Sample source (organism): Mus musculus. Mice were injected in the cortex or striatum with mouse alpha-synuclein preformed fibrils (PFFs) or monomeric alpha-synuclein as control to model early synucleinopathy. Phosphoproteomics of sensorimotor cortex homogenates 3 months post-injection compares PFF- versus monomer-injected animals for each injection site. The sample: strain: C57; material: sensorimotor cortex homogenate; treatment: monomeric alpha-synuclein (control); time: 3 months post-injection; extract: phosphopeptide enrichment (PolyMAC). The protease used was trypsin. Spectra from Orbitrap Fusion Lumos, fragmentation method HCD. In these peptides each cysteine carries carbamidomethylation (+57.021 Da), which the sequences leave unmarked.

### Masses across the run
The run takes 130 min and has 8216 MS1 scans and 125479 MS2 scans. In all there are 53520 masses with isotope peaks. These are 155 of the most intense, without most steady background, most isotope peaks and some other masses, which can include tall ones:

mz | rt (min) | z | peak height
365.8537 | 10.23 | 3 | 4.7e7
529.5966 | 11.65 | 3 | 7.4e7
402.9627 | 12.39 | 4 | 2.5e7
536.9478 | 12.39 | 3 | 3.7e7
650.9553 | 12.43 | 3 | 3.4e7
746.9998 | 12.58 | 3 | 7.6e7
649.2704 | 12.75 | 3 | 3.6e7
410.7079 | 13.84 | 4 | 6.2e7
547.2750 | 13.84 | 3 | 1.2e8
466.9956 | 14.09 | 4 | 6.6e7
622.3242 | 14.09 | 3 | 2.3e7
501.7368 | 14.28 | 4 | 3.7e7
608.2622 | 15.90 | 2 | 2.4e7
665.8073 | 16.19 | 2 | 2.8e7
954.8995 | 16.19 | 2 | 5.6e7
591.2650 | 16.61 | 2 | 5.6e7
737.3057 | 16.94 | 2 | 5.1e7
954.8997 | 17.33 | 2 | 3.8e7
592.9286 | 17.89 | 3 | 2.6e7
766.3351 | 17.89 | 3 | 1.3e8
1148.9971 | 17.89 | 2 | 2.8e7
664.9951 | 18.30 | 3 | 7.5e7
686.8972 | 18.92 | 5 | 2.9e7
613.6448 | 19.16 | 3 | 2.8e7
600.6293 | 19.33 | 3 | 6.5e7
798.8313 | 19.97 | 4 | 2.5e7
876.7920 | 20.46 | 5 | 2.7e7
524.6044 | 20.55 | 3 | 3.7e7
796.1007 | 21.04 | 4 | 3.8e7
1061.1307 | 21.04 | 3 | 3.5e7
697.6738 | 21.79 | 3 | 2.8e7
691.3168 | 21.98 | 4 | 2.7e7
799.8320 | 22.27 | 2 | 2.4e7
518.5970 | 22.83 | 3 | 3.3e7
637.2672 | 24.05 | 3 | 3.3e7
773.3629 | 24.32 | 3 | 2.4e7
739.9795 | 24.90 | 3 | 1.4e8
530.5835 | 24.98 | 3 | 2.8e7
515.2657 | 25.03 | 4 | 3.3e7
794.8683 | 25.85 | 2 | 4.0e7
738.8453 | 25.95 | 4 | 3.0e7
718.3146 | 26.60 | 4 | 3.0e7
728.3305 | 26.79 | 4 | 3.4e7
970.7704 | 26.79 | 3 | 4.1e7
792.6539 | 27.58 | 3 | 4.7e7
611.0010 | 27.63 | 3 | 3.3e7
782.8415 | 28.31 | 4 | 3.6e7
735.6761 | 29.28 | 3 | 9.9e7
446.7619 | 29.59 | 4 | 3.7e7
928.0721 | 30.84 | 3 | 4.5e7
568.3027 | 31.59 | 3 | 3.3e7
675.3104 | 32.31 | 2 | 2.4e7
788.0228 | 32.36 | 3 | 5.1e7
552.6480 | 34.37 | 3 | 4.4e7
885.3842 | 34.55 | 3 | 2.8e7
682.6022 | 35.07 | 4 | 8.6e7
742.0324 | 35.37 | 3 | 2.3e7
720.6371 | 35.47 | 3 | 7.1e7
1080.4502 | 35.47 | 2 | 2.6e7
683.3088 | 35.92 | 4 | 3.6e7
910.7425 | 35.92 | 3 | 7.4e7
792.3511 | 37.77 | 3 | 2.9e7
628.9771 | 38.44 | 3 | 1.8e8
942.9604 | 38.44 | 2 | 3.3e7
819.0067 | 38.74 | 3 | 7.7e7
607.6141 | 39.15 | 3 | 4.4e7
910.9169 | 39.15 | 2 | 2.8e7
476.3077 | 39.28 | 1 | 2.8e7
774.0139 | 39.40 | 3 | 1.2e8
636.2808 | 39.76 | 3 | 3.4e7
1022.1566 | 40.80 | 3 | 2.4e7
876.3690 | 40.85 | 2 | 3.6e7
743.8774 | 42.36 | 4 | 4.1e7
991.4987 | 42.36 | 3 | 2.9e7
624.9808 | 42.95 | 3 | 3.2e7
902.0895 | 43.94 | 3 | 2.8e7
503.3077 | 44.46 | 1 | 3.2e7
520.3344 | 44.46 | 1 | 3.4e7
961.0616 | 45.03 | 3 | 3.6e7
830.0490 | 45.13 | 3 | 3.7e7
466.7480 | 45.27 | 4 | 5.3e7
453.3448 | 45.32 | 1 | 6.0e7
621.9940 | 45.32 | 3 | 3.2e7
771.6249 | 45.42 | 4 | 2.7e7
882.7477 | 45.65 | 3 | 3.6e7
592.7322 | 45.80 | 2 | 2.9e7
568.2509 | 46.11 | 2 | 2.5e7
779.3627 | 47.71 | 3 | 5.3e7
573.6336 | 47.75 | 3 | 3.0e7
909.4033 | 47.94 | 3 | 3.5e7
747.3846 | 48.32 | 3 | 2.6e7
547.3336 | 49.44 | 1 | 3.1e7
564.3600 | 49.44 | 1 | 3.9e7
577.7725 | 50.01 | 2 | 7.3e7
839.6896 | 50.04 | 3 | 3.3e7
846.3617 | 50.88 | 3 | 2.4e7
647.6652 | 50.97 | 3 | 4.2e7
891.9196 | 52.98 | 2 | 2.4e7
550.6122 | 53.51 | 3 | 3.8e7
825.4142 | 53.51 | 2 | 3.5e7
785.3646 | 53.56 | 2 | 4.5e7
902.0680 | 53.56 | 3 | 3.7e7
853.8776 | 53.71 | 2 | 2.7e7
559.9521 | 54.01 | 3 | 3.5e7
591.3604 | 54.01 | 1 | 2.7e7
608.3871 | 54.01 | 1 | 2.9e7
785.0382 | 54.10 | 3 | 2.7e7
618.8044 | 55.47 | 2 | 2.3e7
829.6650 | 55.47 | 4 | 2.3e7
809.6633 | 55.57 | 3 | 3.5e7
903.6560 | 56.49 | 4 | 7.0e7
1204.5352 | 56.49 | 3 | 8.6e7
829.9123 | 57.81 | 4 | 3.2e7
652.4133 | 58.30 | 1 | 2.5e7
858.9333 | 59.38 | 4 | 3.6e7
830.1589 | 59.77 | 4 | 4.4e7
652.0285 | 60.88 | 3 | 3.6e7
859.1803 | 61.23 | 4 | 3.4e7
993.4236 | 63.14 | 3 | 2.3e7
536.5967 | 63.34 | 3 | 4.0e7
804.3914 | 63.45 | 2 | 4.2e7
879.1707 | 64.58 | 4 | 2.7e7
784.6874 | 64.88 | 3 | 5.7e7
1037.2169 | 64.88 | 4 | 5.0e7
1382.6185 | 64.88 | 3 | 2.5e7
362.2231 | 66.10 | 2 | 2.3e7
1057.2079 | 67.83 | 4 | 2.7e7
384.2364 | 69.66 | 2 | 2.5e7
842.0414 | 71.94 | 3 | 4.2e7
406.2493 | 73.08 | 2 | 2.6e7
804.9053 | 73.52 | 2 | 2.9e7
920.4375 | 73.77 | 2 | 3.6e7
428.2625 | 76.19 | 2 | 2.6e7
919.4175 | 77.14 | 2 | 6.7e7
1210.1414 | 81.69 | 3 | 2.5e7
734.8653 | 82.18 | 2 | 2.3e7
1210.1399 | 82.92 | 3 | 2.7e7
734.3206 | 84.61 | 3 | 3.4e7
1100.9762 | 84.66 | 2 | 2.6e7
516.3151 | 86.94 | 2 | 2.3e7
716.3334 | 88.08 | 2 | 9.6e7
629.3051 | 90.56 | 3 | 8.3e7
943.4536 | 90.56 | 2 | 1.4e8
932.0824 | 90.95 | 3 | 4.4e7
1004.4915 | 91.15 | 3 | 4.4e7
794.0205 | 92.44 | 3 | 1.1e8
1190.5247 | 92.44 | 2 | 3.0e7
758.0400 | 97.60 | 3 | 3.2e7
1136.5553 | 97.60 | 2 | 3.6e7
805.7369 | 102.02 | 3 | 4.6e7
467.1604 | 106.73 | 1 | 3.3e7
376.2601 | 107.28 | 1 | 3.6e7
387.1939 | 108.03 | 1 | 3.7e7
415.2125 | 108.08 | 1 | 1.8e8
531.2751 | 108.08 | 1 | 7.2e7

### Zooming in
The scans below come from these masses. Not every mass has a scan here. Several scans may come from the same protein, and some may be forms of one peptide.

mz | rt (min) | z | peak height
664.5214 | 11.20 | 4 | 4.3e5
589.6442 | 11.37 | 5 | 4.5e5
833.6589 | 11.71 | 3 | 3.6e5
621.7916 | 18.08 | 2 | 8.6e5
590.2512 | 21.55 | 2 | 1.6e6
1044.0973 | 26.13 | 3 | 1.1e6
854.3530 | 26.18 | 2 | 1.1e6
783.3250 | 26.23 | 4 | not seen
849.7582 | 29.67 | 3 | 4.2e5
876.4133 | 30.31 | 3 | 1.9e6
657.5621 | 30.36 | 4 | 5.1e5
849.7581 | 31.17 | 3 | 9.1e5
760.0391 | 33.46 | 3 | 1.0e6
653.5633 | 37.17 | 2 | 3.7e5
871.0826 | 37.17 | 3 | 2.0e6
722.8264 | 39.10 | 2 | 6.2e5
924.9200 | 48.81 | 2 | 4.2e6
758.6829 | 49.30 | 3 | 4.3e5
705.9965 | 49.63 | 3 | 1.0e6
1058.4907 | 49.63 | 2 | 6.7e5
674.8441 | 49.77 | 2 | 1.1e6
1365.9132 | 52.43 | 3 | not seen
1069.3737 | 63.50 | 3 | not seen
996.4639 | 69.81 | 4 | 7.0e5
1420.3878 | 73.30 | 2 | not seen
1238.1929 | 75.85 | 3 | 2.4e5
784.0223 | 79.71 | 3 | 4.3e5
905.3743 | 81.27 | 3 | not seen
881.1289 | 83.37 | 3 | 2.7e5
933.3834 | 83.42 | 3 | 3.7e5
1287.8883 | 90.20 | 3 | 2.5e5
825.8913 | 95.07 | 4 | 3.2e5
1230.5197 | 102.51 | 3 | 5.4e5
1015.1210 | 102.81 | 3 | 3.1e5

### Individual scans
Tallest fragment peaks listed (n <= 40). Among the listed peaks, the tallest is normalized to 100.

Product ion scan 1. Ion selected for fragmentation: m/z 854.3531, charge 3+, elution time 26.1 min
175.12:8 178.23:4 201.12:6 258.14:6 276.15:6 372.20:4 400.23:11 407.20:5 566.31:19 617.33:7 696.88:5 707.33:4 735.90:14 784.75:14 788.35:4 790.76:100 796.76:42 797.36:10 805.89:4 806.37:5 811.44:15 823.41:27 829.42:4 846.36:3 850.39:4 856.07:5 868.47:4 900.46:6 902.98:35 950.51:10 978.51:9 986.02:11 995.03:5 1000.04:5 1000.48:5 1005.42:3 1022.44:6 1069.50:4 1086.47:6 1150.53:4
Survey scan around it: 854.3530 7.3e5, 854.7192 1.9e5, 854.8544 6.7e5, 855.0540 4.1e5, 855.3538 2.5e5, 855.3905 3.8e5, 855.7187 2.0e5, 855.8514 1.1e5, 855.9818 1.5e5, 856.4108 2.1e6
Call: not identified

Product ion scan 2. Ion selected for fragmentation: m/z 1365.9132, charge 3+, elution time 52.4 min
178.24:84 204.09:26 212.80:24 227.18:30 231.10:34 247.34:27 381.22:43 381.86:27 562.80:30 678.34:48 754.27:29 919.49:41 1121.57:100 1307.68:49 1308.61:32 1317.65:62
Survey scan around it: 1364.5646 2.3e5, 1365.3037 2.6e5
Call: TESVS[Phospho]EASTRPEGESDPEGADSSCNESVTTQLSSVETR
How sure: very weak
Other contenders: TESVSEASTRPEGES[Phospho]DPEGADSSCNESVTTQLSSVETR - very weak; TESVSEAS[Phospho]TRPEGESDPEGADSSCNESVTTQLSSVETR - very weak; TES[Phospho]VSEASTRPEGESDPEGADSSCNESVTTQLSSVETR - very weak
Fragment matches (first sequence): y10 1121.57; y12 1307.68; y6 678.34; y8 919.49; b2 231.10

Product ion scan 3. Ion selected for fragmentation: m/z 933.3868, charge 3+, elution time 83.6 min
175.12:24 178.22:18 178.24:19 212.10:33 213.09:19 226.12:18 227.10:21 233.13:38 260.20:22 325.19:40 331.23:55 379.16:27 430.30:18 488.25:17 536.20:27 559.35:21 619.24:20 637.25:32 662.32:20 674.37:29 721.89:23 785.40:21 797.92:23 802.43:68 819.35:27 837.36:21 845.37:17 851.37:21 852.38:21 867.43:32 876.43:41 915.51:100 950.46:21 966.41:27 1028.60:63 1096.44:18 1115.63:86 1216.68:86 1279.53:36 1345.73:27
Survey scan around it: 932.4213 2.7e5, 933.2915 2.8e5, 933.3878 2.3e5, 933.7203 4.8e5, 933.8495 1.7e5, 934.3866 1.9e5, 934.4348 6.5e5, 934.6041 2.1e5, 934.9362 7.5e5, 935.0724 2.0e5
Call: YTPYPNLYPDQS[Phospho]PSEDWTMEER
How sure: very weak
Other contenders: YTPYPNLY[Phospho]PDQSPSEDWTMEER - very weak; YTPY[Phospho]PNLYPDQSPSEDWTMEER - very weak; YT[Phospho]PYPNLYPDQSPSEDWTMEER - very weak
Fragment matches (first sequence): y10 1279.53; y7 966.41; y1 175.12; y6 13C 852.38; y6 851.37

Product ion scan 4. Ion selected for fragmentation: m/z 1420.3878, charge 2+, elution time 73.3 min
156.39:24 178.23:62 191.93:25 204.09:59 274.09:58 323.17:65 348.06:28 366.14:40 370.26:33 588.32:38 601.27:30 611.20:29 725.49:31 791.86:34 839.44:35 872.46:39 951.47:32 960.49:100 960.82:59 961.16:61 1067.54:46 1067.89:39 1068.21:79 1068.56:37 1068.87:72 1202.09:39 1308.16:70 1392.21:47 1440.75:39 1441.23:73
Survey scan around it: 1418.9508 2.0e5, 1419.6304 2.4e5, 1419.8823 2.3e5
Call: none found

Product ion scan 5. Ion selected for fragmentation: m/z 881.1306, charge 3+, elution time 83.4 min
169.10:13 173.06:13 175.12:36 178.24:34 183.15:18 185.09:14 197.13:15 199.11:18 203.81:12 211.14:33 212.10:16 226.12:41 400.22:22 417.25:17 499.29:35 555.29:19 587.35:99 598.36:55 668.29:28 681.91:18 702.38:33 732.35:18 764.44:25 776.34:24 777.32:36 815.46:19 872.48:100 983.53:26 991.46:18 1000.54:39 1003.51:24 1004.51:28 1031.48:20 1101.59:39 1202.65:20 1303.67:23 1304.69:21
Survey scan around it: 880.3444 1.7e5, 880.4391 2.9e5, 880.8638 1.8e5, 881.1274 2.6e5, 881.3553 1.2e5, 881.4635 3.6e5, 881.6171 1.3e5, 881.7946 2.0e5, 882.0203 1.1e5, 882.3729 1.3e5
Call: VDKGVVPLAGTDGETTTQGLDGLLER
How sure: very strong
Fragment matches: y8 872.48; y5 587.35; b6 598.36; y10 1101.59; y9 1000.54; y1 175.12; b5 499.29; y6 702.38; internal PL 211.14; y9-NH3 983.53; y12 1303.67; b4 400.22; y11 1202.65; y7 815.46; internal PL-CO 183.15; y3 417.25; internal VP 197.13; internal DG 173.06

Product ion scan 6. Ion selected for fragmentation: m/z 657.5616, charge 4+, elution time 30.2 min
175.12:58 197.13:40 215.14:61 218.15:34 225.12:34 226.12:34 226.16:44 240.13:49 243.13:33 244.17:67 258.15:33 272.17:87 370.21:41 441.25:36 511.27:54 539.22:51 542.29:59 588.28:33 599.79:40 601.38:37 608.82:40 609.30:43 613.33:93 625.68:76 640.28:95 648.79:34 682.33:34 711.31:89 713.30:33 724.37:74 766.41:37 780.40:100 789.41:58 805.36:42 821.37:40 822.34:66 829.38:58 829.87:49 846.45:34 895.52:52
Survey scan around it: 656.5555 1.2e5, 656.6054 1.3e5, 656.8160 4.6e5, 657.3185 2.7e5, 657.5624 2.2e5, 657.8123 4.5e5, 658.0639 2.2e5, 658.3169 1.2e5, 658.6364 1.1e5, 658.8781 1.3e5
Call: ELEKPM[Oxidation]QSKPQS[Phospho]PVIQATAGS[Phospho]PK
How sure: moderate
Other contenders: ELEKPM[Oxidation]QS[Phospho]KPQSPVIQATAGS[Phospho]PK - very weak
Fragment matches (first sequence): y6 640.28; y7-H3PO4 613.33; y7 711.31; y2 244.17; y8-NH3 822.34; a2 215.14; y6-H3PO4 542.29; b14-H3PO4++ 789.41; b14-H2O++ 829.38; y5 539.22; internal EK-H2O 240.13; b14-NH3++ 829.87; y2-H2O 226.16; y12-H3PO4++ 609.30; y4-H3PO4 370.21; y8-H2O 821.37; internal PV 197.13; y5-H3PO4 441.25; internal PQ 226.12; b2-H2O 225.12; internal EK 258.15; y13-H2O++ 713.30; internal PM[Oxidation]QSK 588.28; b2 243.13

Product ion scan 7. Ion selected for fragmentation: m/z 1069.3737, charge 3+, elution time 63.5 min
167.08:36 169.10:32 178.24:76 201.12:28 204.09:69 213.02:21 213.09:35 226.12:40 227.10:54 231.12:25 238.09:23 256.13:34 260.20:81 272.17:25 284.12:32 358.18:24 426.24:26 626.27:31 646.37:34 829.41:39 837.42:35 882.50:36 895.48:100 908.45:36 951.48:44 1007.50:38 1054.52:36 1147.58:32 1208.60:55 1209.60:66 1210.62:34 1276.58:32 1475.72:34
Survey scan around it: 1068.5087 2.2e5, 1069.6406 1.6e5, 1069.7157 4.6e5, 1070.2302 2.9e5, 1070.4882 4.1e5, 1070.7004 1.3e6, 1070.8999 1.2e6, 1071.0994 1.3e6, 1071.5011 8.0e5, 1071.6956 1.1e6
Call: VTET[Phospho]EDDS[Phospho]DS[Phospho]DSDDDEDDVHVTIGDIK
How sure: very weak
Other contenders: VTET[Phospho]EDDS[Phospho]DSDS[Phospho]DDDEDDVHVTIGDIK - very weak; VTETEDDS[Phospho]DS[Phospho]DS[Phospho]DDDEDDVHVTIGDIK - very weak; VTET[Phospho]EDDSDS[Phospho]DS[Phospho]DDDEDDVHVTIGDIK - very weak
Fragment matches (first sequence): y2 260.20; y8 882.50; y6 646.37; b2 201.12

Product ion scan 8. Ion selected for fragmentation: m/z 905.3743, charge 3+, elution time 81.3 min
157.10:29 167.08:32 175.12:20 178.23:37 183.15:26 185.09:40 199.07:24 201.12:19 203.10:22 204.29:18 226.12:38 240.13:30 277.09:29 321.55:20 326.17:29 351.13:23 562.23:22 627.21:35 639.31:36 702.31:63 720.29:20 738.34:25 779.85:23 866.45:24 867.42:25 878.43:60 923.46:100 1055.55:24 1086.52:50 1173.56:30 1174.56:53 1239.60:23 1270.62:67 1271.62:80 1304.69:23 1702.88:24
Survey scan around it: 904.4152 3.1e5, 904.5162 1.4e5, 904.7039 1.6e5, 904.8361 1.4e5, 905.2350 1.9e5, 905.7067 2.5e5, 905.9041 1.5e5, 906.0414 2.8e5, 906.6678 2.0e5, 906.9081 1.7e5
Call: DSENKGASS[Phospho]PDM[Oxidation]EPSYGGGLFDMVK
How sure: moderate
Other contenders: DSENKGAS[Phospho]SPDM[Oxidation]EPSYGGGLFDMVK - very weak
Fragment matches (first sequence): y9 923.46; y12 13C 1271.62; y12 1270.62; b7 702.31; y10 1086.52; y5 639.31; y11 1173.56; y8 866.45

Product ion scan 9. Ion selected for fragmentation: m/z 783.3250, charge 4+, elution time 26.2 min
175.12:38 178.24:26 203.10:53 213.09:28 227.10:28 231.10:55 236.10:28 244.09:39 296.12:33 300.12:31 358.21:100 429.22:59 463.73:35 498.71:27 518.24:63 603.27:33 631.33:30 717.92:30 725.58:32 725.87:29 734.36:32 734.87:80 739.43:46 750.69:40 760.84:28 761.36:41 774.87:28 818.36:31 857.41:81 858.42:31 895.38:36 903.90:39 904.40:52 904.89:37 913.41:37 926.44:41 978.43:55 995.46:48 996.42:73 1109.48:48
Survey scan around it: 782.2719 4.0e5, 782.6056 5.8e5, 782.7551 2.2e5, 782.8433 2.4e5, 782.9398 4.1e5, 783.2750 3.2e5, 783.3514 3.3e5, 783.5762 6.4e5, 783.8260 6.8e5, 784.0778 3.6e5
Call: TPDGGHSSQEIKSETSS[Phospho]NPSS[Phospho]PEICPNK
How sure: very weak
Other contenders: TPDGGHSSQEIKSETS[Phospho]SNPSS[Phospho]PEICPNK - very weak; TPDGGHSSQEIKS[Phospho]ETSSNPSS[Phospho]PEICPNK - very weak; TPDGGHSSQEIKSET[Phospho]SSNPSS[Phospho]PEICPNK - very weak
Fragment matches (first sequence): y3 358.21; y7 857.41; b10 996.42; y4 518.24; y7++ 429.22; b11 1109.48; y8-H3PO4 926.44; b17++ 904.89; y8-H3PO4++ 463.73; b3-H2O 296.12; y5 631.33; b10++ 498.71

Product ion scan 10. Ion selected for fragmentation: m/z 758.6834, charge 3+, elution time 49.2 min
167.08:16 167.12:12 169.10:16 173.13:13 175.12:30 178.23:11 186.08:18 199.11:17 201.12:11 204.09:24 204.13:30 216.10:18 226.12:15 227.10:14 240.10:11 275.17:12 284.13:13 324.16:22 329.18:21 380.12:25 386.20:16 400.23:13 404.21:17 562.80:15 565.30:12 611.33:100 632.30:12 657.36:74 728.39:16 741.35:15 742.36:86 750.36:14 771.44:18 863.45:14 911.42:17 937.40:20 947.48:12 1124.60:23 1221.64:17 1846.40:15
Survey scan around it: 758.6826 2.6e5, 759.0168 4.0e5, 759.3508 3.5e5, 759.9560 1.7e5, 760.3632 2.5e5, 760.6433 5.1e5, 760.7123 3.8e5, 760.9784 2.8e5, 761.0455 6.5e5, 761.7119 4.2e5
Call: SQGGGDSVS[Phospho]PTPPEGLAPGVEAGK
How sure: weak
Other contenders: SQGGGDSVSPT[Phospho]PPEGLAPGVEAGK - very weak; SQGGGDS[Phospho]VSPTPPEGLAPGVEAGK - very weak
Fragment matches (first sequence): y13++ 611.33; y7 657.36; y2 204.13; y12 1124.60; internal PPE 324.16; y7++ 329.18; b2 216.10; internal PT 199.11; y13 1221.64; y4 404.21; y8 728.39; y4-H2O 386.20; internal AP 169.10; y12++ 562.80; internal APG 226.12; internal PE 227.10; internal PEG 284.13; internal PPEGLA 565.30; y3 275.17

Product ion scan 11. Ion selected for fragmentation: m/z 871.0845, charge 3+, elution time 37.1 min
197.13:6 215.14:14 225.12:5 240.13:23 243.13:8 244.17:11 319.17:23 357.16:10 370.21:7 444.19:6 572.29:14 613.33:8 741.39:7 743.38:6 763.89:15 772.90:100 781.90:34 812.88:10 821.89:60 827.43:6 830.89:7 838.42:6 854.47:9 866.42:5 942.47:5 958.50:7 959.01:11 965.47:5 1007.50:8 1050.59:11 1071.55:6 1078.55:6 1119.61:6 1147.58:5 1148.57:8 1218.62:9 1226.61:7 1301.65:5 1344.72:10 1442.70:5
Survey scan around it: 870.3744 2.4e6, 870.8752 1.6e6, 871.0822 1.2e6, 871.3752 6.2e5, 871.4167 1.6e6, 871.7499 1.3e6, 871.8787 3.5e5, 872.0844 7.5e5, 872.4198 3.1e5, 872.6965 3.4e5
Call: ELEKPMQSKPQS[Phospho]PVIQATAGS[Phospho]PK
How sure: moderate
Other contenders: ELEKPMQSKPQS[Phospho]PVIQAT[Phospho]AGSPK - very weak
Fragment matches (first sequence): b14-NH3++ 821.89; a2 215.14; internal PMQSK 572.29; y11-H3PO4 1050.59; y2 244.17; internal PMQ 357.16; y9-H3PO4 854.47; y11 1148.57; y19-H3PO4++ 1007.50; b2 243.13; y7-H3PO4 613.33; y8-H3PO4 741.39; y4-H3PO4 370.21; p-H3PO4+++ 838.42; b9 1071.55; internal PMQS 444.19; b16-NH3++ 942.47; y14-H3PO4 1442.70; b2-H2O 225.12

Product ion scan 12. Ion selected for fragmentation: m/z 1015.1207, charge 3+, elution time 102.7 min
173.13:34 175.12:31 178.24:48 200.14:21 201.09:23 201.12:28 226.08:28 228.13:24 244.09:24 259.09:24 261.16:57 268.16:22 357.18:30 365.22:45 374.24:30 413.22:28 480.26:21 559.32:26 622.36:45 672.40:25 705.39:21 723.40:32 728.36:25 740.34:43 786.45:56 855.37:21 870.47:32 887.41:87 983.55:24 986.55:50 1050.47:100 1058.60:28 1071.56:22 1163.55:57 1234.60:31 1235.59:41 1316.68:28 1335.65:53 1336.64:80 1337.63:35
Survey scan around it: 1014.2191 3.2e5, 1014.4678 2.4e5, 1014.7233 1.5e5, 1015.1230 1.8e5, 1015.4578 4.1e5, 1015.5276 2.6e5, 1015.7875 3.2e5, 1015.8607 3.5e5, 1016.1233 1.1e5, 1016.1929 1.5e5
Call: S[Phospho]SSISS[Phospho]IDKDSKEAITALYFMESFAR
How sure: very weak
Other contenders: S[Phospho]SSISSIDKDS[Phospho]KEAITALYFMESFAR - very weak; S[Phospho]SSIS[Phospho]SIDKDSKEAITALYFMESFAR - very weak; SSS[Phospho]ISS[Phospho]IDKDSKEAITALYFMESFAR - very weak
Fragment matches (first sequence): y8 1050.47; y7 887.41; y9 1163.55; y11 1335.65; y6 740.34; y10 1234.60; y1 175.12; b4-H3PO4 357.18; b3-H3PO4 244.09; y4 480.26
Probably mixed in: TVPPAVTGVTFLSGGQSEEEASINLNAINK, 3+, precursor 1015.19. Ions: b2 201.12; y2 261.16; y3 374.24; y6 672.40; b8 723.40; y7 786.45

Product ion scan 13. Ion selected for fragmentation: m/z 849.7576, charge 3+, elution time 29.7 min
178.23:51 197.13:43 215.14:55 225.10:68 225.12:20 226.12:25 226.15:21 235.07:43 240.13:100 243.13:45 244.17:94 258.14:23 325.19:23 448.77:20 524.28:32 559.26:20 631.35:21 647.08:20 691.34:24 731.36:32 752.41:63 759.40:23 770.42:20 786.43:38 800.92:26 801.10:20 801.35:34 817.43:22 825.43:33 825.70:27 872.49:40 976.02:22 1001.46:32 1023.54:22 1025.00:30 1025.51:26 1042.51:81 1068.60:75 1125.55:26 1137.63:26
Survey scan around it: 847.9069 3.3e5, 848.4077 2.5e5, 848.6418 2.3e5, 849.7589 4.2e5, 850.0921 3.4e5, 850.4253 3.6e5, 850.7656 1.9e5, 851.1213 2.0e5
Call: ELEKPM[Oxidation]QSKPQS[Phospho]PVIQATAGSPK
How sure: moderate
Other contenders: ELEKPM[Oxidation]QS[Phospho]KPQSPVIQATAGSPK - very weak
Fragment matches (first sequence): y2 244.17; y11 1068.60; a2 215.14; b2 243.13; y9 872.49; y12-H3PO4 1137.63; b12-H3PO4++ 691.34; y8 759.40; b9-CH4SO 1023.54; y7 631.35; y2-H2O 226.15; b2-H2O 225.12

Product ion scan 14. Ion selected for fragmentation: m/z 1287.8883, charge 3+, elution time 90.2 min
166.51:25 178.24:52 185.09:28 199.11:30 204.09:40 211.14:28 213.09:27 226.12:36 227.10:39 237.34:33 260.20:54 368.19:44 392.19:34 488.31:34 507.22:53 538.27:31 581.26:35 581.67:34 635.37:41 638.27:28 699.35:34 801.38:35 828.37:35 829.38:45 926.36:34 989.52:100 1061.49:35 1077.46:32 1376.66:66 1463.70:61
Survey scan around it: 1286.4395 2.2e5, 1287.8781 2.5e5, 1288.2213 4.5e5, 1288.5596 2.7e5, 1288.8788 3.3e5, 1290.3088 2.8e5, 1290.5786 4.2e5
Call: unidentified

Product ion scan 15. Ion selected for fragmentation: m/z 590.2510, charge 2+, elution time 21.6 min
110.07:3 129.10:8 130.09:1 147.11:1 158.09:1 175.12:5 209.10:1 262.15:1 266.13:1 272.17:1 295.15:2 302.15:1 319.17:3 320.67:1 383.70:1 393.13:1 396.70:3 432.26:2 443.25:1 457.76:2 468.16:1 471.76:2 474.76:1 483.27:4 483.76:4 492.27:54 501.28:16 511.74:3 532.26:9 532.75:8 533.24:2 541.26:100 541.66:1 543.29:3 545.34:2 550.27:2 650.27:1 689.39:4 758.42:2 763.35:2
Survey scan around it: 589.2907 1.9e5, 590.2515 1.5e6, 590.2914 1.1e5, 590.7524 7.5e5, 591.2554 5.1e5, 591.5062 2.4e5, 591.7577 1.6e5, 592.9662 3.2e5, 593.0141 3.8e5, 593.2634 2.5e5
Call: S[Phospho]RS[Phospho]GSIIGSR
How sure: strong
Other contenders: S[Phospho]RSGS[Phospho]IIGSR - very weak
Fragment matches (first sequence): p-H3PO4++ 541.26; y1 175.12; y7 689.39; y3 319.17; y8-H3PO4 758.42; y4 432.26; y9-H3PO4++ 457.76; b7-H3PO4 763.35; y5 545.34; internal RS[Phospho]GS 468.16; b3-H3PO4 393.13; y2 262.15; y1-NH3 158.09; b6-H3PO4 650.27; y3-NH3 302.15

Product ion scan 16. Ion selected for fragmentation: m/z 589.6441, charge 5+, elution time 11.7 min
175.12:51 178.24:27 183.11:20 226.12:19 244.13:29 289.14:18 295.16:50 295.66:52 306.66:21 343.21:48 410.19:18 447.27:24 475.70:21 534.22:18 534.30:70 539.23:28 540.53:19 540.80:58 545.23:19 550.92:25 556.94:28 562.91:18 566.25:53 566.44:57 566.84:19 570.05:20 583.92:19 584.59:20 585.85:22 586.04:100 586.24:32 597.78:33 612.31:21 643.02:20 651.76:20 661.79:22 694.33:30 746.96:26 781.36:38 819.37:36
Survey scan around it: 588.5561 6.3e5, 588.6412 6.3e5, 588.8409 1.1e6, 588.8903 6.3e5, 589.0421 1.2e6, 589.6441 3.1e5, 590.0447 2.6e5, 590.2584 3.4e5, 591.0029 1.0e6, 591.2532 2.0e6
Call: CKS[Phospho]PTSDHVN[Deamidated]GHCTSPTSQSCSSGKR as its M+1 isotope
How sure: moderate
Fragment matches: p-NH3^5 586.04; y5 534.30; y1 175.12; y3-NH3 343.21; y7 781.36; y11++ 597.78; p-NH3^5 13C 586.24; y6 694.33; y4 447.27; p-H2O^5 585.85; b2 289.14

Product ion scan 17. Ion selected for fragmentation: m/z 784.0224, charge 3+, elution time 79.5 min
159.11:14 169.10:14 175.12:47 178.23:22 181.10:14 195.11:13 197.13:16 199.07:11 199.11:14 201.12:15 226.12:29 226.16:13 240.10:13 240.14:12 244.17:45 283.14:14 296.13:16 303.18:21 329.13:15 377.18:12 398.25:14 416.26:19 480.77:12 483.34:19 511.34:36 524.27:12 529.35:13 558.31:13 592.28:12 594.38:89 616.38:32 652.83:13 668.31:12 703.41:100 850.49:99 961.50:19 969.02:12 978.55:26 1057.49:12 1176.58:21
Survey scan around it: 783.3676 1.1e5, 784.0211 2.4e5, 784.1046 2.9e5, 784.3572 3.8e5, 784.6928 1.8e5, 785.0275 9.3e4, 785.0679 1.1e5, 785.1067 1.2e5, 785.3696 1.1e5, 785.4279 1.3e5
Call: RLQIT[Phospho]PDS[Phospho]N[Deamidated]GEQFSSLIQR
How sure: strong
Fragment matches: y6 703.41; y7 850.49; b5-H3PO4 594.38; y1 175.12; b4 511.34; y5 616.38; y8 978.55; y2 303.18; a4 483.34; y8-NH3 961.50; y3 416.26; internal SL 201.12; b3 398.25; y4 529.35; y8-H2O++ 480.77

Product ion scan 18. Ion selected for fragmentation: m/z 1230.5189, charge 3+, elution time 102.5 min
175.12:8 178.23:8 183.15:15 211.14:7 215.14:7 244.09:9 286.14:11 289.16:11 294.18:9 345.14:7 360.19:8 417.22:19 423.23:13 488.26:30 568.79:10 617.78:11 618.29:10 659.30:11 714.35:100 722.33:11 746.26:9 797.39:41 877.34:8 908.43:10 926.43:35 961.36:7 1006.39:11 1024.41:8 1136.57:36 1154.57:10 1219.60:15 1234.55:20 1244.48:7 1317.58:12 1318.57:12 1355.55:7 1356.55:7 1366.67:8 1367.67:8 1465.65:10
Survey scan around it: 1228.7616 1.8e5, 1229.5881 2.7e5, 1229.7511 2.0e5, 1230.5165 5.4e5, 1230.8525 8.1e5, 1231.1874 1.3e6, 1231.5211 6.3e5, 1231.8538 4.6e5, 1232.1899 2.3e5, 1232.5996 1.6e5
Call: LTYSQEMCDNIQDMLGDLFT[Phospho]PIET[Phospho]PEAQNR
How sure: strong
Fragment matches: y6 714.35; y7-H3PO4 797.39; y10-H3PO4 1136.57; y8-H3PO4 926.43; y4 488.26; y10 1234.55; y3 417.22; internal PI-CO 183.15; y11-H3PO4 13C 1318.57; y11-H3PO4 1317.58; b6 722.33; y10++ 617.78; y2 289.16; internal LGD 286.14; y8-H2O 1006.39; y10-H3PO4++ 568.79; internal QD 244.09; y8 1024.41; b3-H2O 360.19; y1 175.12; internal PI 211.14; b2 215.14; internal SQE 345.14

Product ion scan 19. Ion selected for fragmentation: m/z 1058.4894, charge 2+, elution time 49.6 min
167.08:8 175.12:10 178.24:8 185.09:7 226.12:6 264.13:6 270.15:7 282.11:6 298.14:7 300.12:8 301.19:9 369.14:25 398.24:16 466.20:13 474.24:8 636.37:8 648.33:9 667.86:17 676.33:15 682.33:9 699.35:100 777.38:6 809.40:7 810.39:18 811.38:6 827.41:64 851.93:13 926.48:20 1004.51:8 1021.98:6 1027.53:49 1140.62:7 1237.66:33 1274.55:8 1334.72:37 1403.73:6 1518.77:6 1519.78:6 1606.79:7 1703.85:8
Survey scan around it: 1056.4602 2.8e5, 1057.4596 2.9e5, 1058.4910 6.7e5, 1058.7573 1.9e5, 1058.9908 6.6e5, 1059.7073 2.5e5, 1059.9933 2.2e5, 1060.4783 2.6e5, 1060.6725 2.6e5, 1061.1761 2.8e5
Call: DSLPSDS[Phospho]PPITVQPQANNR
How sure: strong
Other contenders: DSLPS[Phospho]DSPPITVQPQANNR - very weak
Fragment matches (first sequence): y6 699.35; y7 827.41; y9 1027.53; y12 1334.72; y11 1237.66; y8 926.48; y7-NH3 810.39; y12++ 667.86; y16-H3PO4++ 851.93; y1 175.12; y6-NH3 682.33; y4 474.24; internal PPITVQ 636.37; internal PS-H2O 167.08; internal PSD 300.12; b3-H2O 298.14; internal PS 185.09; y10 1140.62; y14-H3PO4 13C 1519.78; internal QP 226.12; internal PSD-H2O 282.11; y14-H3PO4 1518.77; y13-H3PO4 1403.73

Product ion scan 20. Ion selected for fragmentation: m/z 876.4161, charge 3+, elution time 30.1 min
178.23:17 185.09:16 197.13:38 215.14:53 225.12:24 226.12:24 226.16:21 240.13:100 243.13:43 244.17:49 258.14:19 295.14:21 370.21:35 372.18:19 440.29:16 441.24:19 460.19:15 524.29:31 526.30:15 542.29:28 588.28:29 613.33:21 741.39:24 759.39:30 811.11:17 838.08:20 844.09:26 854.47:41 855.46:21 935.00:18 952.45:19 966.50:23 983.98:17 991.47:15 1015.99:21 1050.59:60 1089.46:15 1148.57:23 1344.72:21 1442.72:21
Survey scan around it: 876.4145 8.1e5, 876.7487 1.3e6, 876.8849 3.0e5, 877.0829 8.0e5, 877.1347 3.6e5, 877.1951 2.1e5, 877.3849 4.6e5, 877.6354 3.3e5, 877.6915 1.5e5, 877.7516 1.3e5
Call: ELEKPM[Oxidation]QSKPQS[Phospho]PVIQATAGS[Phospho]PK
How sure: strong
Fragment matches: internal EK-H2O 240.13; y11-H3PO4 1050.59; a2 215.14; y2 244.17; b2 243.13; y9-H3PO4 854.47; internal PV 197.13; y4-H3PO4 370.21; internal PM[Oxidation]QSK 588.28; y6-H3PO4 542.29; internal PQ 226.12; y8-H3PO4 741.39; b2-H2O 225.12; y11 1148.57; y7-H3PO4 613.33; y2-H2O 226.16; y14-H3PO4 1442.72; internal EK 258.14; y5-H3PO4 441.24; b3 372.18; y9 952.45; internal PM[Oxidation]QS 460.19

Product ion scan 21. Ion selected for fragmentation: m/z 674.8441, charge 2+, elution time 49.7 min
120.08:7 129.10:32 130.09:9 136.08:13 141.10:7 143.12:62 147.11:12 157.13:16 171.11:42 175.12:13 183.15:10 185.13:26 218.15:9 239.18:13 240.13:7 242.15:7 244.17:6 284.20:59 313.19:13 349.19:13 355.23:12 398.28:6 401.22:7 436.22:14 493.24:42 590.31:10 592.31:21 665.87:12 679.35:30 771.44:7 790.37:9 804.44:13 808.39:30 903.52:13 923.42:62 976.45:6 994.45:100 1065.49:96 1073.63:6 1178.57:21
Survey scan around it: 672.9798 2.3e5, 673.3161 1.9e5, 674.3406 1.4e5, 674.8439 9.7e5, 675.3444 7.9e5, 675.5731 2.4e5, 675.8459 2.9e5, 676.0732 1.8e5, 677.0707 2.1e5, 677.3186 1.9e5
Call: GILAADESVGSMAK
How sure: very strong
Fragment matches: y10 994.45; y11 1065.49; a2 143.12; y9 923.42; b3 284.20; b2 171.11; y5 493.24; y1-H2O 129.10; y7 679.35; y8 808.39; internal LA 185.13; y12 1178.57; y6 592.31; internal LA-CO 157.13; y4 436.22; y3 349.19; y1 147.11; b4 355.23; y2 218.15; y8-H2O 790.37; y1-NH3 130.09; y10-H2O 976.45

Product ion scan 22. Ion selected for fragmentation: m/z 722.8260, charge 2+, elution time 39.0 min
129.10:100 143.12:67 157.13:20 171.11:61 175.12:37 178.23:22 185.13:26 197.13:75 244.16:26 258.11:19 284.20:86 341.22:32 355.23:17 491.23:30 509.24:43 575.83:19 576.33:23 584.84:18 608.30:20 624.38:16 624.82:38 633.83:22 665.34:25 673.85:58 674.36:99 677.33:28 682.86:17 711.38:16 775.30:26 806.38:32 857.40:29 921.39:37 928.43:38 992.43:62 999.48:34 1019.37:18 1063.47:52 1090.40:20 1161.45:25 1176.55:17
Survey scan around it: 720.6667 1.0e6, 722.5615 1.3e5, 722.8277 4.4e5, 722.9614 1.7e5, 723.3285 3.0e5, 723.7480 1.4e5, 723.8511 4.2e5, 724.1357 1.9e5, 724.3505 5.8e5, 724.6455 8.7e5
Compared with scan 21, the neutral mass is about 95.96 Da heavier. Recurring here: that scan's b2, b3 and b4. Shifted by that mass: scan 21's y7 to 775.30, y9 to 1019.37, y10 to 1090.40, y11 to 1161.45.
Call: GILAADES[Phospho]VGSM[Oxidation]AK
How sure: very strong
Fragment matches: y1-H2O 129.10; b3 284.20; a2 143.12; y10-H3PO4 992.43; b2 171.11; y11-H3PO4 1063.47; y5 509.24; y9-H3PO4 921.39; y8-H3PO4 806.38; y5-H2O 491.23; y7-H3PO4 677.33; internal LA 185.13; y7 775.30; y11 1161.45; y10 1090.40; internal LA-CO 157.13; y6 608.30; internal AAD 258.11; y9 1019.37; y12-H3PO4 1176.55; b4 355.23

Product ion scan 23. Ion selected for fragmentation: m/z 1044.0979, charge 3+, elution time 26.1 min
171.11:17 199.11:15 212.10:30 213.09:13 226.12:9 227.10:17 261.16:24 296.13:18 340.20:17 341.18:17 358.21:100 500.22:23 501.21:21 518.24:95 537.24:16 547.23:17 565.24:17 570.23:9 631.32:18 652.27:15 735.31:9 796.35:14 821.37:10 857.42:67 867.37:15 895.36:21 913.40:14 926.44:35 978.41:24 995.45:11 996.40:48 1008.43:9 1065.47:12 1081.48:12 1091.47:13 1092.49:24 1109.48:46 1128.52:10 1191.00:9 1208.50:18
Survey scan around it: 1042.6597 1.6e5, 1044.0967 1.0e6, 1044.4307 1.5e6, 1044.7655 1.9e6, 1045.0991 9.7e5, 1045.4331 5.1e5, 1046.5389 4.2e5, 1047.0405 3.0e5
Call: TPDGGHSSQEIKSETSS[Phospho]NPSS[Phospho]PEICPNK
How sure: moderate
Other contenders: TPDGGHSSQEIKSETS[Phospho]SNPSS[Phospho]PEICPNK - very weak; TPDGGHSSQEIKS[Phospho]ETSSNPSS[Phospho]PEICPNK - very weak
Fragment matches (first sequence): y3 358.21; y4 518.24; y7 857.42; b10 996.40; b11 1109.48; y8-H3PO4 926.44; internal NP 212.10; y2 261.16; y4-NH3 501.21; y10 1208.50; b3-H2O 296.13; y5 631.32; y3-NH3 341.18; b6 565.24; b6-H2O 547.23; internal PE 227.10; a2 171.11; a6 537.24; b9 867.37; b2 199.11; b7 652.27; b11-H2O 1091.47; internal PD 213.09; b16++ 821.37

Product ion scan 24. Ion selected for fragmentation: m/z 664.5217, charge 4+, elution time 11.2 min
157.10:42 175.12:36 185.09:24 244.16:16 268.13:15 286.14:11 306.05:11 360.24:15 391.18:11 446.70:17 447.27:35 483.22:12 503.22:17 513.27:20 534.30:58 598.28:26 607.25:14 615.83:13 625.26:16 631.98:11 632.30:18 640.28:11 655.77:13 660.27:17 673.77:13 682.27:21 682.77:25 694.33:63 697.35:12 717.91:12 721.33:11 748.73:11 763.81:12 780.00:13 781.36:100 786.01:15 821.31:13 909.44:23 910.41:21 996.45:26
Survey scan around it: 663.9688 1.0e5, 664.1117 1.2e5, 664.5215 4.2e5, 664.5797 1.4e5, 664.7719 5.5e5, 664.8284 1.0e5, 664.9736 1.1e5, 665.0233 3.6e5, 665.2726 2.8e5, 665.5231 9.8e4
Call: SPTSDHVN[Deamidated]GHCT[Phospho]SPTSQSCSSGKR
How sure: moderate
Other contenders: SPTSDHVNGHCTS[Phospho]PTSQSCSSGKR as its M+1 isotope - very weak
Fragment matches (first sequence): y7 781.36; y6 694.33; y5 534.30; a2 157.10; y1 175.12; y4 447.27; y9 996.45; b13-H3PO4++ 13C 682.77; b2 185.09; b13-H3PO4++ 682.27; y12-H2O++ 632.30; y8-NH3++ 446.70; p-NH3++++ 660.27; b6 625.26; b3-H2O 268.13; y3 360.24; b6-H2O 607.25; b15-H2O++ 821.31; b3 286.14; y7++ 391.18

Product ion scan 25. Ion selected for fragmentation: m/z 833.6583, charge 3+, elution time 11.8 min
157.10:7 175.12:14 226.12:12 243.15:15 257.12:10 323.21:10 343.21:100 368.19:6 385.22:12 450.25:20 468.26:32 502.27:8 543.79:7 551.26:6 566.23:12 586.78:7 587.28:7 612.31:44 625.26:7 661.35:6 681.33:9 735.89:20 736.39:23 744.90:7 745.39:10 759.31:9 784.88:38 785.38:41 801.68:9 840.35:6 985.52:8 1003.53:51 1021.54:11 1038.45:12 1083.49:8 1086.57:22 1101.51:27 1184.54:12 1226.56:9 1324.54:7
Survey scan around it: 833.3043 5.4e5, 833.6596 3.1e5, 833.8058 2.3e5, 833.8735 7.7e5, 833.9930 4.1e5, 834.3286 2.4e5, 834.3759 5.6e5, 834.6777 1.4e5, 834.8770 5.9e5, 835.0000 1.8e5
Call: S[Phospho]PTSDHVNGHCTSPTSQSCSSGK as its M+1 isotope
How sure: very weak
Other contenders: SPT[Phospho]SDHVN[Deamidated]GHCTSPTSQSCSSGK - very weak; SPTSDHVNGHCTS[Phospho]PTSQSCSSGK as its M+1 isotope - very weak
Fragment matches (first sequence): y10 1038.45; y12 1226.56; y6 625.26; y8 840.35

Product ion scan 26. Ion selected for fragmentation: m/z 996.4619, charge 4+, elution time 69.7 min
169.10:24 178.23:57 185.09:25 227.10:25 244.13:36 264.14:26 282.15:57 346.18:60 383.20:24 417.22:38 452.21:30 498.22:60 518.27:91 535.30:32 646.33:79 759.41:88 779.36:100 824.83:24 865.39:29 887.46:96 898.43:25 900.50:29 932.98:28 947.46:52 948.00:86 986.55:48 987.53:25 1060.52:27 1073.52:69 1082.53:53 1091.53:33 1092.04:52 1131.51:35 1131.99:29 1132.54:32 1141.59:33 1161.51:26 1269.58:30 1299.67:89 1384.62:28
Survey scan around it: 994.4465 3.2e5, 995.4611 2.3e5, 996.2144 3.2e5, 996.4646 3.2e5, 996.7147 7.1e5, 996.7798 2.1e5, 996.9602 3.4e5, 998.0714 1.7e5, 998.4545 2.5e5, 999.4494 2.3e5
Call: QYLNSPPSPGVEDPAPAPPS[Phospho]PGVCTSPSEVQLQTAGGGR as its M+1 isotope
How sure: very weak
Other contenders: QYLNSPPSPGVEDPAPAPPSPGVCTS[Phospho]PSEVQLQTAGGGR as its M+1 isotope - very weak; QY[Phospho]LN[Deamidated]SPPSPGVEDPAPAPPSPGVCTSPSEVQLQTAGGGR - very weak; QYLNS[Phospho]PPSPGVEDPAPAPPSPGVCTSPSEVQLQTAGGGR as its M+1 isotope - very weak
Fragment matches (first sequence): y9 887.46; y6 518.27; y13 1299.67; y8 759.41; y7 646.33; y4 346.18; internal PGVED 498.22; internal SPP 282.15; y22-H3PO4++ 1082.53; y10 986.55; y5 417.22; y22++ 1131.51; b13 1384.62; a2 264.14

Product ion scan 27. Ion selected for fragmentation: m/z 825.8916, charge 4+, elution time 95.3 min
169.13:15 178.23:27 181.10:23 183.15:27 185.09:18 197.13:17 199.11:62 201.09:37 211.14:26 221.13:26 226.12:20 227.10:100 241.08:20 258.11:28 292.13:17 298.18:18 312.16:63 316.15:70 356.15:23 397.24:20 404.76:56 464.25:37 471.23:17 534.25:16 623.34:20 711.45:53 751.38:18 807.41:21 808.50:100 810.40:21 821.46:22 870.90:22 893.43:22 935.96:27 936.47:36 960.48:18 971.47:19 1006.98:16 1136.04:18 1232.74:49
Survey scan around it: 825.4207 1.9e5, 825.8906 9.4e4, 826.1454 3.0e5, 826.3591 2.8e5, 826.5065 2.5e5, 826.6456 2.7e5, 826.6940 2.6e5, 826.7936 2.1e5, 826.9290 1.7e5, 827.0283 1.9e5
Call: VAGEAAETDS[Phospho]EPEPEPT[Phospho]VVPVDLPPLVVQR
How sure: very weak
Other contenders: VAGEAAET[Phospho]DS[Phospho]EPEPEPTVVPVDLPPLVVQR - very weak; VAGEAAET[Phospho]DSEPEPEPT[Phospho]VVPVDLPPLVVQR - very weak
Fragment matches (first sequence): y7 808.50; internal PVD 312.16; y7++ 404.76; y6 711.45; y11 1232.74; internal AGE 258.11; internal EPE 356.15

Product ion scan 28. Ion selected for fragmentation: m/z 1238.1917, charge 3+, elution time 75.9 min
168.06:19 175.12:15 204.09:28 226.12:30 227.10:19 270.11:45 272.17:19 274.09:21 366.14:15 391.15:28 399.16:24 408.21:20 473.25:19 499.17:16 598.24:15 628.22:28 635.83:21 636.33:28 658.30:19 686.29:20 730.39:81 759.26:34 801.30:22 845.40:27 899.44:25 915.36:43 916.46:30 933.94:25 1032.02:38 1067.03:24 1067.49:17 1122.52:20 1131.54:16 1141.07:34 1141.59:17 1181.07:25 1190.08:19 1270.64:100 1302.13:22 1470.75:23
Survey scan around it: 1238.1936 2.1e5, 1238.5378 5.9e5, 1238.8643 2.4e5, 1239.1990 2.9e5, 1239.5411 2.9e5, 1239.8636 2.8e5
Call: GGDPGDEMGVLEVES[Phospho]PVS[Phospho]PDDSLPEKADGTVNSPR
How sure: strong
Fragment matches: y12 1270.64; y7 730.39; internal GDP 270.11; b10 915.36; y20-H3PO4++ 1032.02; b8 759.26; y9 916.46; y12++ 13C 636.33; b7 628.22; y8 845.40; y17++ 899.44; y18-H3PO4++ 933.94; y14 1470.75; y12++ 635.83; internal PE 227.10; y4 473.25; y2 272.17; b6 499.17; b5-H2O 366.14; y1 175.12

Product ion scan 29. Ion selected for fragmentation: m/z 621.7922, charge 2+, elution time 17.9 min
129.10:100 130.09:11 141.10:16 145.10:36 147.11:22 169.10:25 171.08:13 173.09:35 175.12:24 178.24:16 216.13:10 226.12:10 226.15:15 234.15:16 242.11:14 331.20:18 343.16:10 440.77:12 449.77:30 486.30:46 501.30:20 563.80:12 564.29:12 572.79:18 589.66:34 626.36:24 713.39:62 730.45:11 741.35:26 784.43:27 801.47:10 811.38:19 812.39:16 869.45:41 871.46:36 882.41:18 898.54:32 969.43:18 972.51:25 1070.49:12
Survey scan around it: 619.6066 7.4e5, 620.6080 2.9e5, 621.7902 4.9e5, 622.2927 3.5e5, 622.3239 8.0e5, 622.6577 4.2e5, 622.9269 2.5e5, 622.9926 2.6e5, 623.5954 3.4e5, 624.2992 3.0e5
Call: TATSASAS[Phospho]PTLR
How sure: very strong
Fragment matches: y7-H3PO4 713.39; y4 486.30; y9-H3PO4 871.46; a2 145.10; b2 173.09; y8-H3PO4 784.43; y10-H3PO4 972.51; y6-H3PO4 626.36; y1 175.12; y7 811.38; p-H3PO4++ 572.79; y8 882.41; y9 969.43; y10 1070.49; b4-H2O 343.16

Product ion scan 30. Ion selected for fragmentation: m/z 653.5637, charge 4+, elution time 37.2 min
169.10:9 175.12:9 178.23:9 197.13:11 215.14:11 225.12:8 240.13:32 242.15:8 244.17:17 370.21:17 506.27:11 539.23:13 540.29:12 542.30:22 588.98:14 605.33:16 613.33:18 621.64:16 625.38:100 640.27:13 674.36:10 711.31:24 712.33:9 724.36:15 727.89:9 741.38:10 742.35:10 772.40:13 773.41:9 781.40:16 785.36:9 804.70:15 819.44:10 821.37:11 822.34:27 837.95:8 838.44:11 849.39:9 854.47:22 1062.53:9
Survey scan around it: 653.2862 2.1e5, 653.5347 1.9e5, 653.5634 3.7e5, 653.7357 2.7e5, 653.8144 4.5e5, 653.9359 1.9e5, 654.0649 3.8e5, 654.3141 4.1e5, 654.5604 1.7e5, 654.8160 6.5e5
Call: ELEKPMQSKPQS[Phospho]PVIQATAGS[Phospho]PK
How sure: moderate
Other contenders: ELEKPMQS[Phospho]KPQSPVIQATAGS[Phospho]PK - very weak
Fragment matches (first sequence): y8-NH3 822.34; y7 711.31; y9-H3PO4 854.47; y6-H3PO4 542.30; y7-H3PO4 613.33; y4-H3PO4 370.21; y2 244.17; b14-H3PO4++ 781.40; y5 539.23; y6 640.27; b14-H2O++ 821.37; a2 215.14; y8-H3PO4 741.38; b2-H2O 225.12; b15-H3PO4++ 837.95

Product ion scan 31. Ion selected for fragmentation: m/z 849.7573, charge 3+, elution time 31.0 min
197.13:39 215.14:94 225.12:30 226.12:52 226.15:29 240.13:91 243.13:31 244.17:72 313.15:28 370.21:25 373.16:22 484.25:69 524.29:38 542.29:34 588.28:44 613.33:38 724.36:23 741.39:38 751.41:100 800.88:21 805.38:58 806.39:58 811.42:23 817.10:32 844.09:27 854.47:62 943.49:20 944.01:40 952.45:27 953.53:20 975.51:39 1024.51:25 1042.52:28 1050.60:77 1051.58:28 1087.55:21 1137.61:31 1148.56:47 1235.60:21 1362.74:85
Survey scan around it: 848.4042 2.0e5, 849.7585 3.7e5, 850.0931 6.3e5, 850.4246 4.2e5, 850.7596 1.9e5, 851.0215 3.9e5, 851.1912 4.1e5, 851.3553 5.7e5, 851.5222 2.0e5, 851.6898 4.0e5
Relative to scan 20, this peptide measures about 79.98 Da lighter. Shared peaks include scan 20's b2, y2, y9 and y11.
Call: ELEKPM[Oxidation]QSKPQSPVIQATAGS[Phospho]PK
How sure: strong
Fragment matches: a2 215.14; y14-H3PO4 1362.74; y11-H3PO4 1050.60; y2 244.17; y9-H3PO4 854.47; internal PQ 226.12; y11 1148.56; internal PM[Oxidation]QSK 588.28; y19-H3PO4++ 975.51; internal PV 197.13; y8-H3PO4 741.39; y7-H3PO4 613.33; y6-H3PO4 542.29; p-H3PO4+++ 817.10; b2 243.13; b2-H2O 225.12; y2-H2O 226.15; internal PQS 313.15; y9 952.45; y4-H3PO4 370.21; internal PM[Oxidation]Q 373.16; b9 1087.55; y12 1235.60

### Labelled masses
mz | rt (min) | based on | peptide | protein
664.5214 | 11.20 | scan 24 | SPTSDHVN[Deamidated]GHCT[Phospho]SPTSQSCSSGKR (modification uncertain) | Stxbp5l
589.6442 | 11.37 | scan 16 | CKS[Phospho]PTSDHVN[Deamidated]GHCTSPTSQSCSSGKR as its M+1 isotope (uncertain) | Stxbp5l, if the peptide is right
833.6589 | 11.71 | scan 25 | S[Phospho]PTSDHVNGHCTSPTSQSCSSGK as its M+1 isotope (only a guess) | Stxbp5l, if the peptide is right
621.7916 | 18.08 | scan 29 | TATSASAS[Phospho]PTLR | Dnajc6
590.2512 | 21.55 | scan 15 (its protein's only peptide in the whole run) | S[Phospho]RS[Phospho]GSIIGSR (site uncertain) | Srsf7 (rests on one peptide)
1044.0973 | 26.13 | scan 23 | TPDGGHSSQEIKSETSS[Phospho]NPSS[Phospho]PEICPNK (site uncertain) | Rap1gap2
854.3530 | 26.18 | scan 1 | unlabelled | -
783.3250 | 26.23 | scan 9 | TPDGGHSSQEIKSETSS[Phospho]NPSS[Phospho]PEICPNK (only a guess) | Rap1gap2, if the peptide is right
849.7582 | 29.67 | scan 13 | ELEKPM[Oxidation]QSKPQS[Phospho]PVIQATAGSPK (site uncertain) | Arfgef2
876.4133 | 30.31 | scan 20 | ELEKPM[Oxidation]QSKPQS[Phospho]PVIQATAGS[Phospho]PK | Arfgef2
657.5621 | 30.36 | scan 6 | ELEKPM[Oxidation]QSKPQS[Phospho]PVIQATAGS[Phospho]PK (site uncertain) | Arfgef2
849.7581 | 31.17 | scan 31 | ELEKPM[Oxidation]QSKPQSPVIQATAGS[Phospho]PK | Arfgef2
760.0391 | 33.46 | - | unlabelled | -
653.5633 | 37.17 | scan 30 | ELEKPMQSKPQS[Phospho]PVIQATAGS[Phospho]PK (site uncertain) | Arfgef2
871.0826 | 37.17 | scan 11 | ELEKPMQSKPQS[Phospho]PVIQATAGS[Phospho]PK (site uncertain) | Arfgef2
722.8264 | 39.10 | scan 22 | GILAADES[Phospho]VGSM[Oxidation]AK | Aldoc
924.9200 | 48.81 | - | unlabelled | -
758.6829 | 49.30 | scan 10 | SQGGGDSVS[Phospho]PTPPEGLAPGVEAGK (site uncertain) | Abr
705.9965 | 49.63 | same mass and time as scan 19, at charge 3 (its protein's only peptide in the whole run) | DSLPSDS[Phospho]PPITVQPQANNR (site uncertain) | Avl9 (rests on one peptide)
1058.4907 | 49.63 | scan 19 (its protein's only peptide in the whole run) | DSLPSDS[Phospho]PPITVQPQANNR (site uncertain) | Avl9 (rests on one peptide)
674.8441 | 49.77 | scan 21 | GILAADESVGSMAK | Aldoc
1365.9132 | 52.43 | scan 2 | TESVS[Phospho]EASTRPEGESDPEGADSSCNESVTTQLSSVETR (only a guess) | Hecw2, if the peptide is right
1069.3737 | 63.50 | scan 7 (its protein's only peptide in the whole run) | VTET[Phospho]EDDS[Phospho]DS[Phospho]DSDDDEDDVHVTIGDIK (only a guess) | Fip1l1, if the peptide is right (rests on one peptide)
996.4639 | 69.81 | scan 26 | QYLNSPPSPGVEDPAPAPPS[Phospho]PGVCTSPSEVQLQTAGGGR as its M+1 isotope (only a guess) | Ankrd34a, if the peptide is right
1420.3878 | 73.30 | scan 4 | unlabelled | -
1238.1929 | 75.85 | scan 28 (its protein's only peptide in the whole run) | GGDPGDEMGVLEVES[Phospho]PVS[Phospho]PDDSLPEKADGTVNSPR | Tbc1d4 (rests on one peptide)
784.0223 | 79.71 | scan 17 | RLQIT[Phospho]PDS[Phospho]N[Deamidated]GEQFSSLIQR | Nedd4l
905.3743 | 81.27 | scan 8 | DSENKGASS[Phospho]PDM[Oxidation]EPSYGGGLFDMVK (site uncertain) | Dnajc6
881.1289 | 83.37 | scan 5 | VDKGVVPLAGTDGETTTQGLDGLLER | Aldoc
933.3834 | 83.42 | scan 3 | YTPYPNLYPDQS[Phospho]PSEDWTMEER (only a guess) | Clcn6, if the peptide is right
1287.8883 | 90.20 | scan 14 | unlabelled | -
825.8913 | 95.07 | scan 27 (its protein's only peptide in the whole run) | VAGEAAETDS[Phospho]EPEPEPT[Phospho]VVPVDLPPLVVQR (only a guess) | Bloc1s3, if the peptide is right (rests on one peptide)
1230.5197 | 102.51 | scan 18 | LTYSQEMCDNIQDMLGDLFT[Phospho]PIET[Phospho]PEAQNR | Stxbp5l
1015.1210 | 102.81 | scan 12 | S[Phospho]SSISS[Phospho]IDKDSKEAITALYFMESFAR (only a guess) | Stxbp5l, if the peptide is right

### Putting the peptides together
- Scans 5, 21 and 22: 2 peptides of Fructose-bisphosphate aldolase C (Aldoc, P05063). These scans cover residues 29-42 and 109-134 of its 363 residues.
- Scans 8 and 29: 2 peptides of Auxilin (Dnajc6, Q80TZ3). These scans cover residues 28-52 and 588-599 of its 938 residues.
- Scans 18 and 24: 2 peptides of Syntaxin-binding protein 5-like (Stxbp5l, Q5DQR4). These scans cover residues 745-768 and 1050-1079 of its 1185 residues. Scans 12, 16 and 25 may belong here too.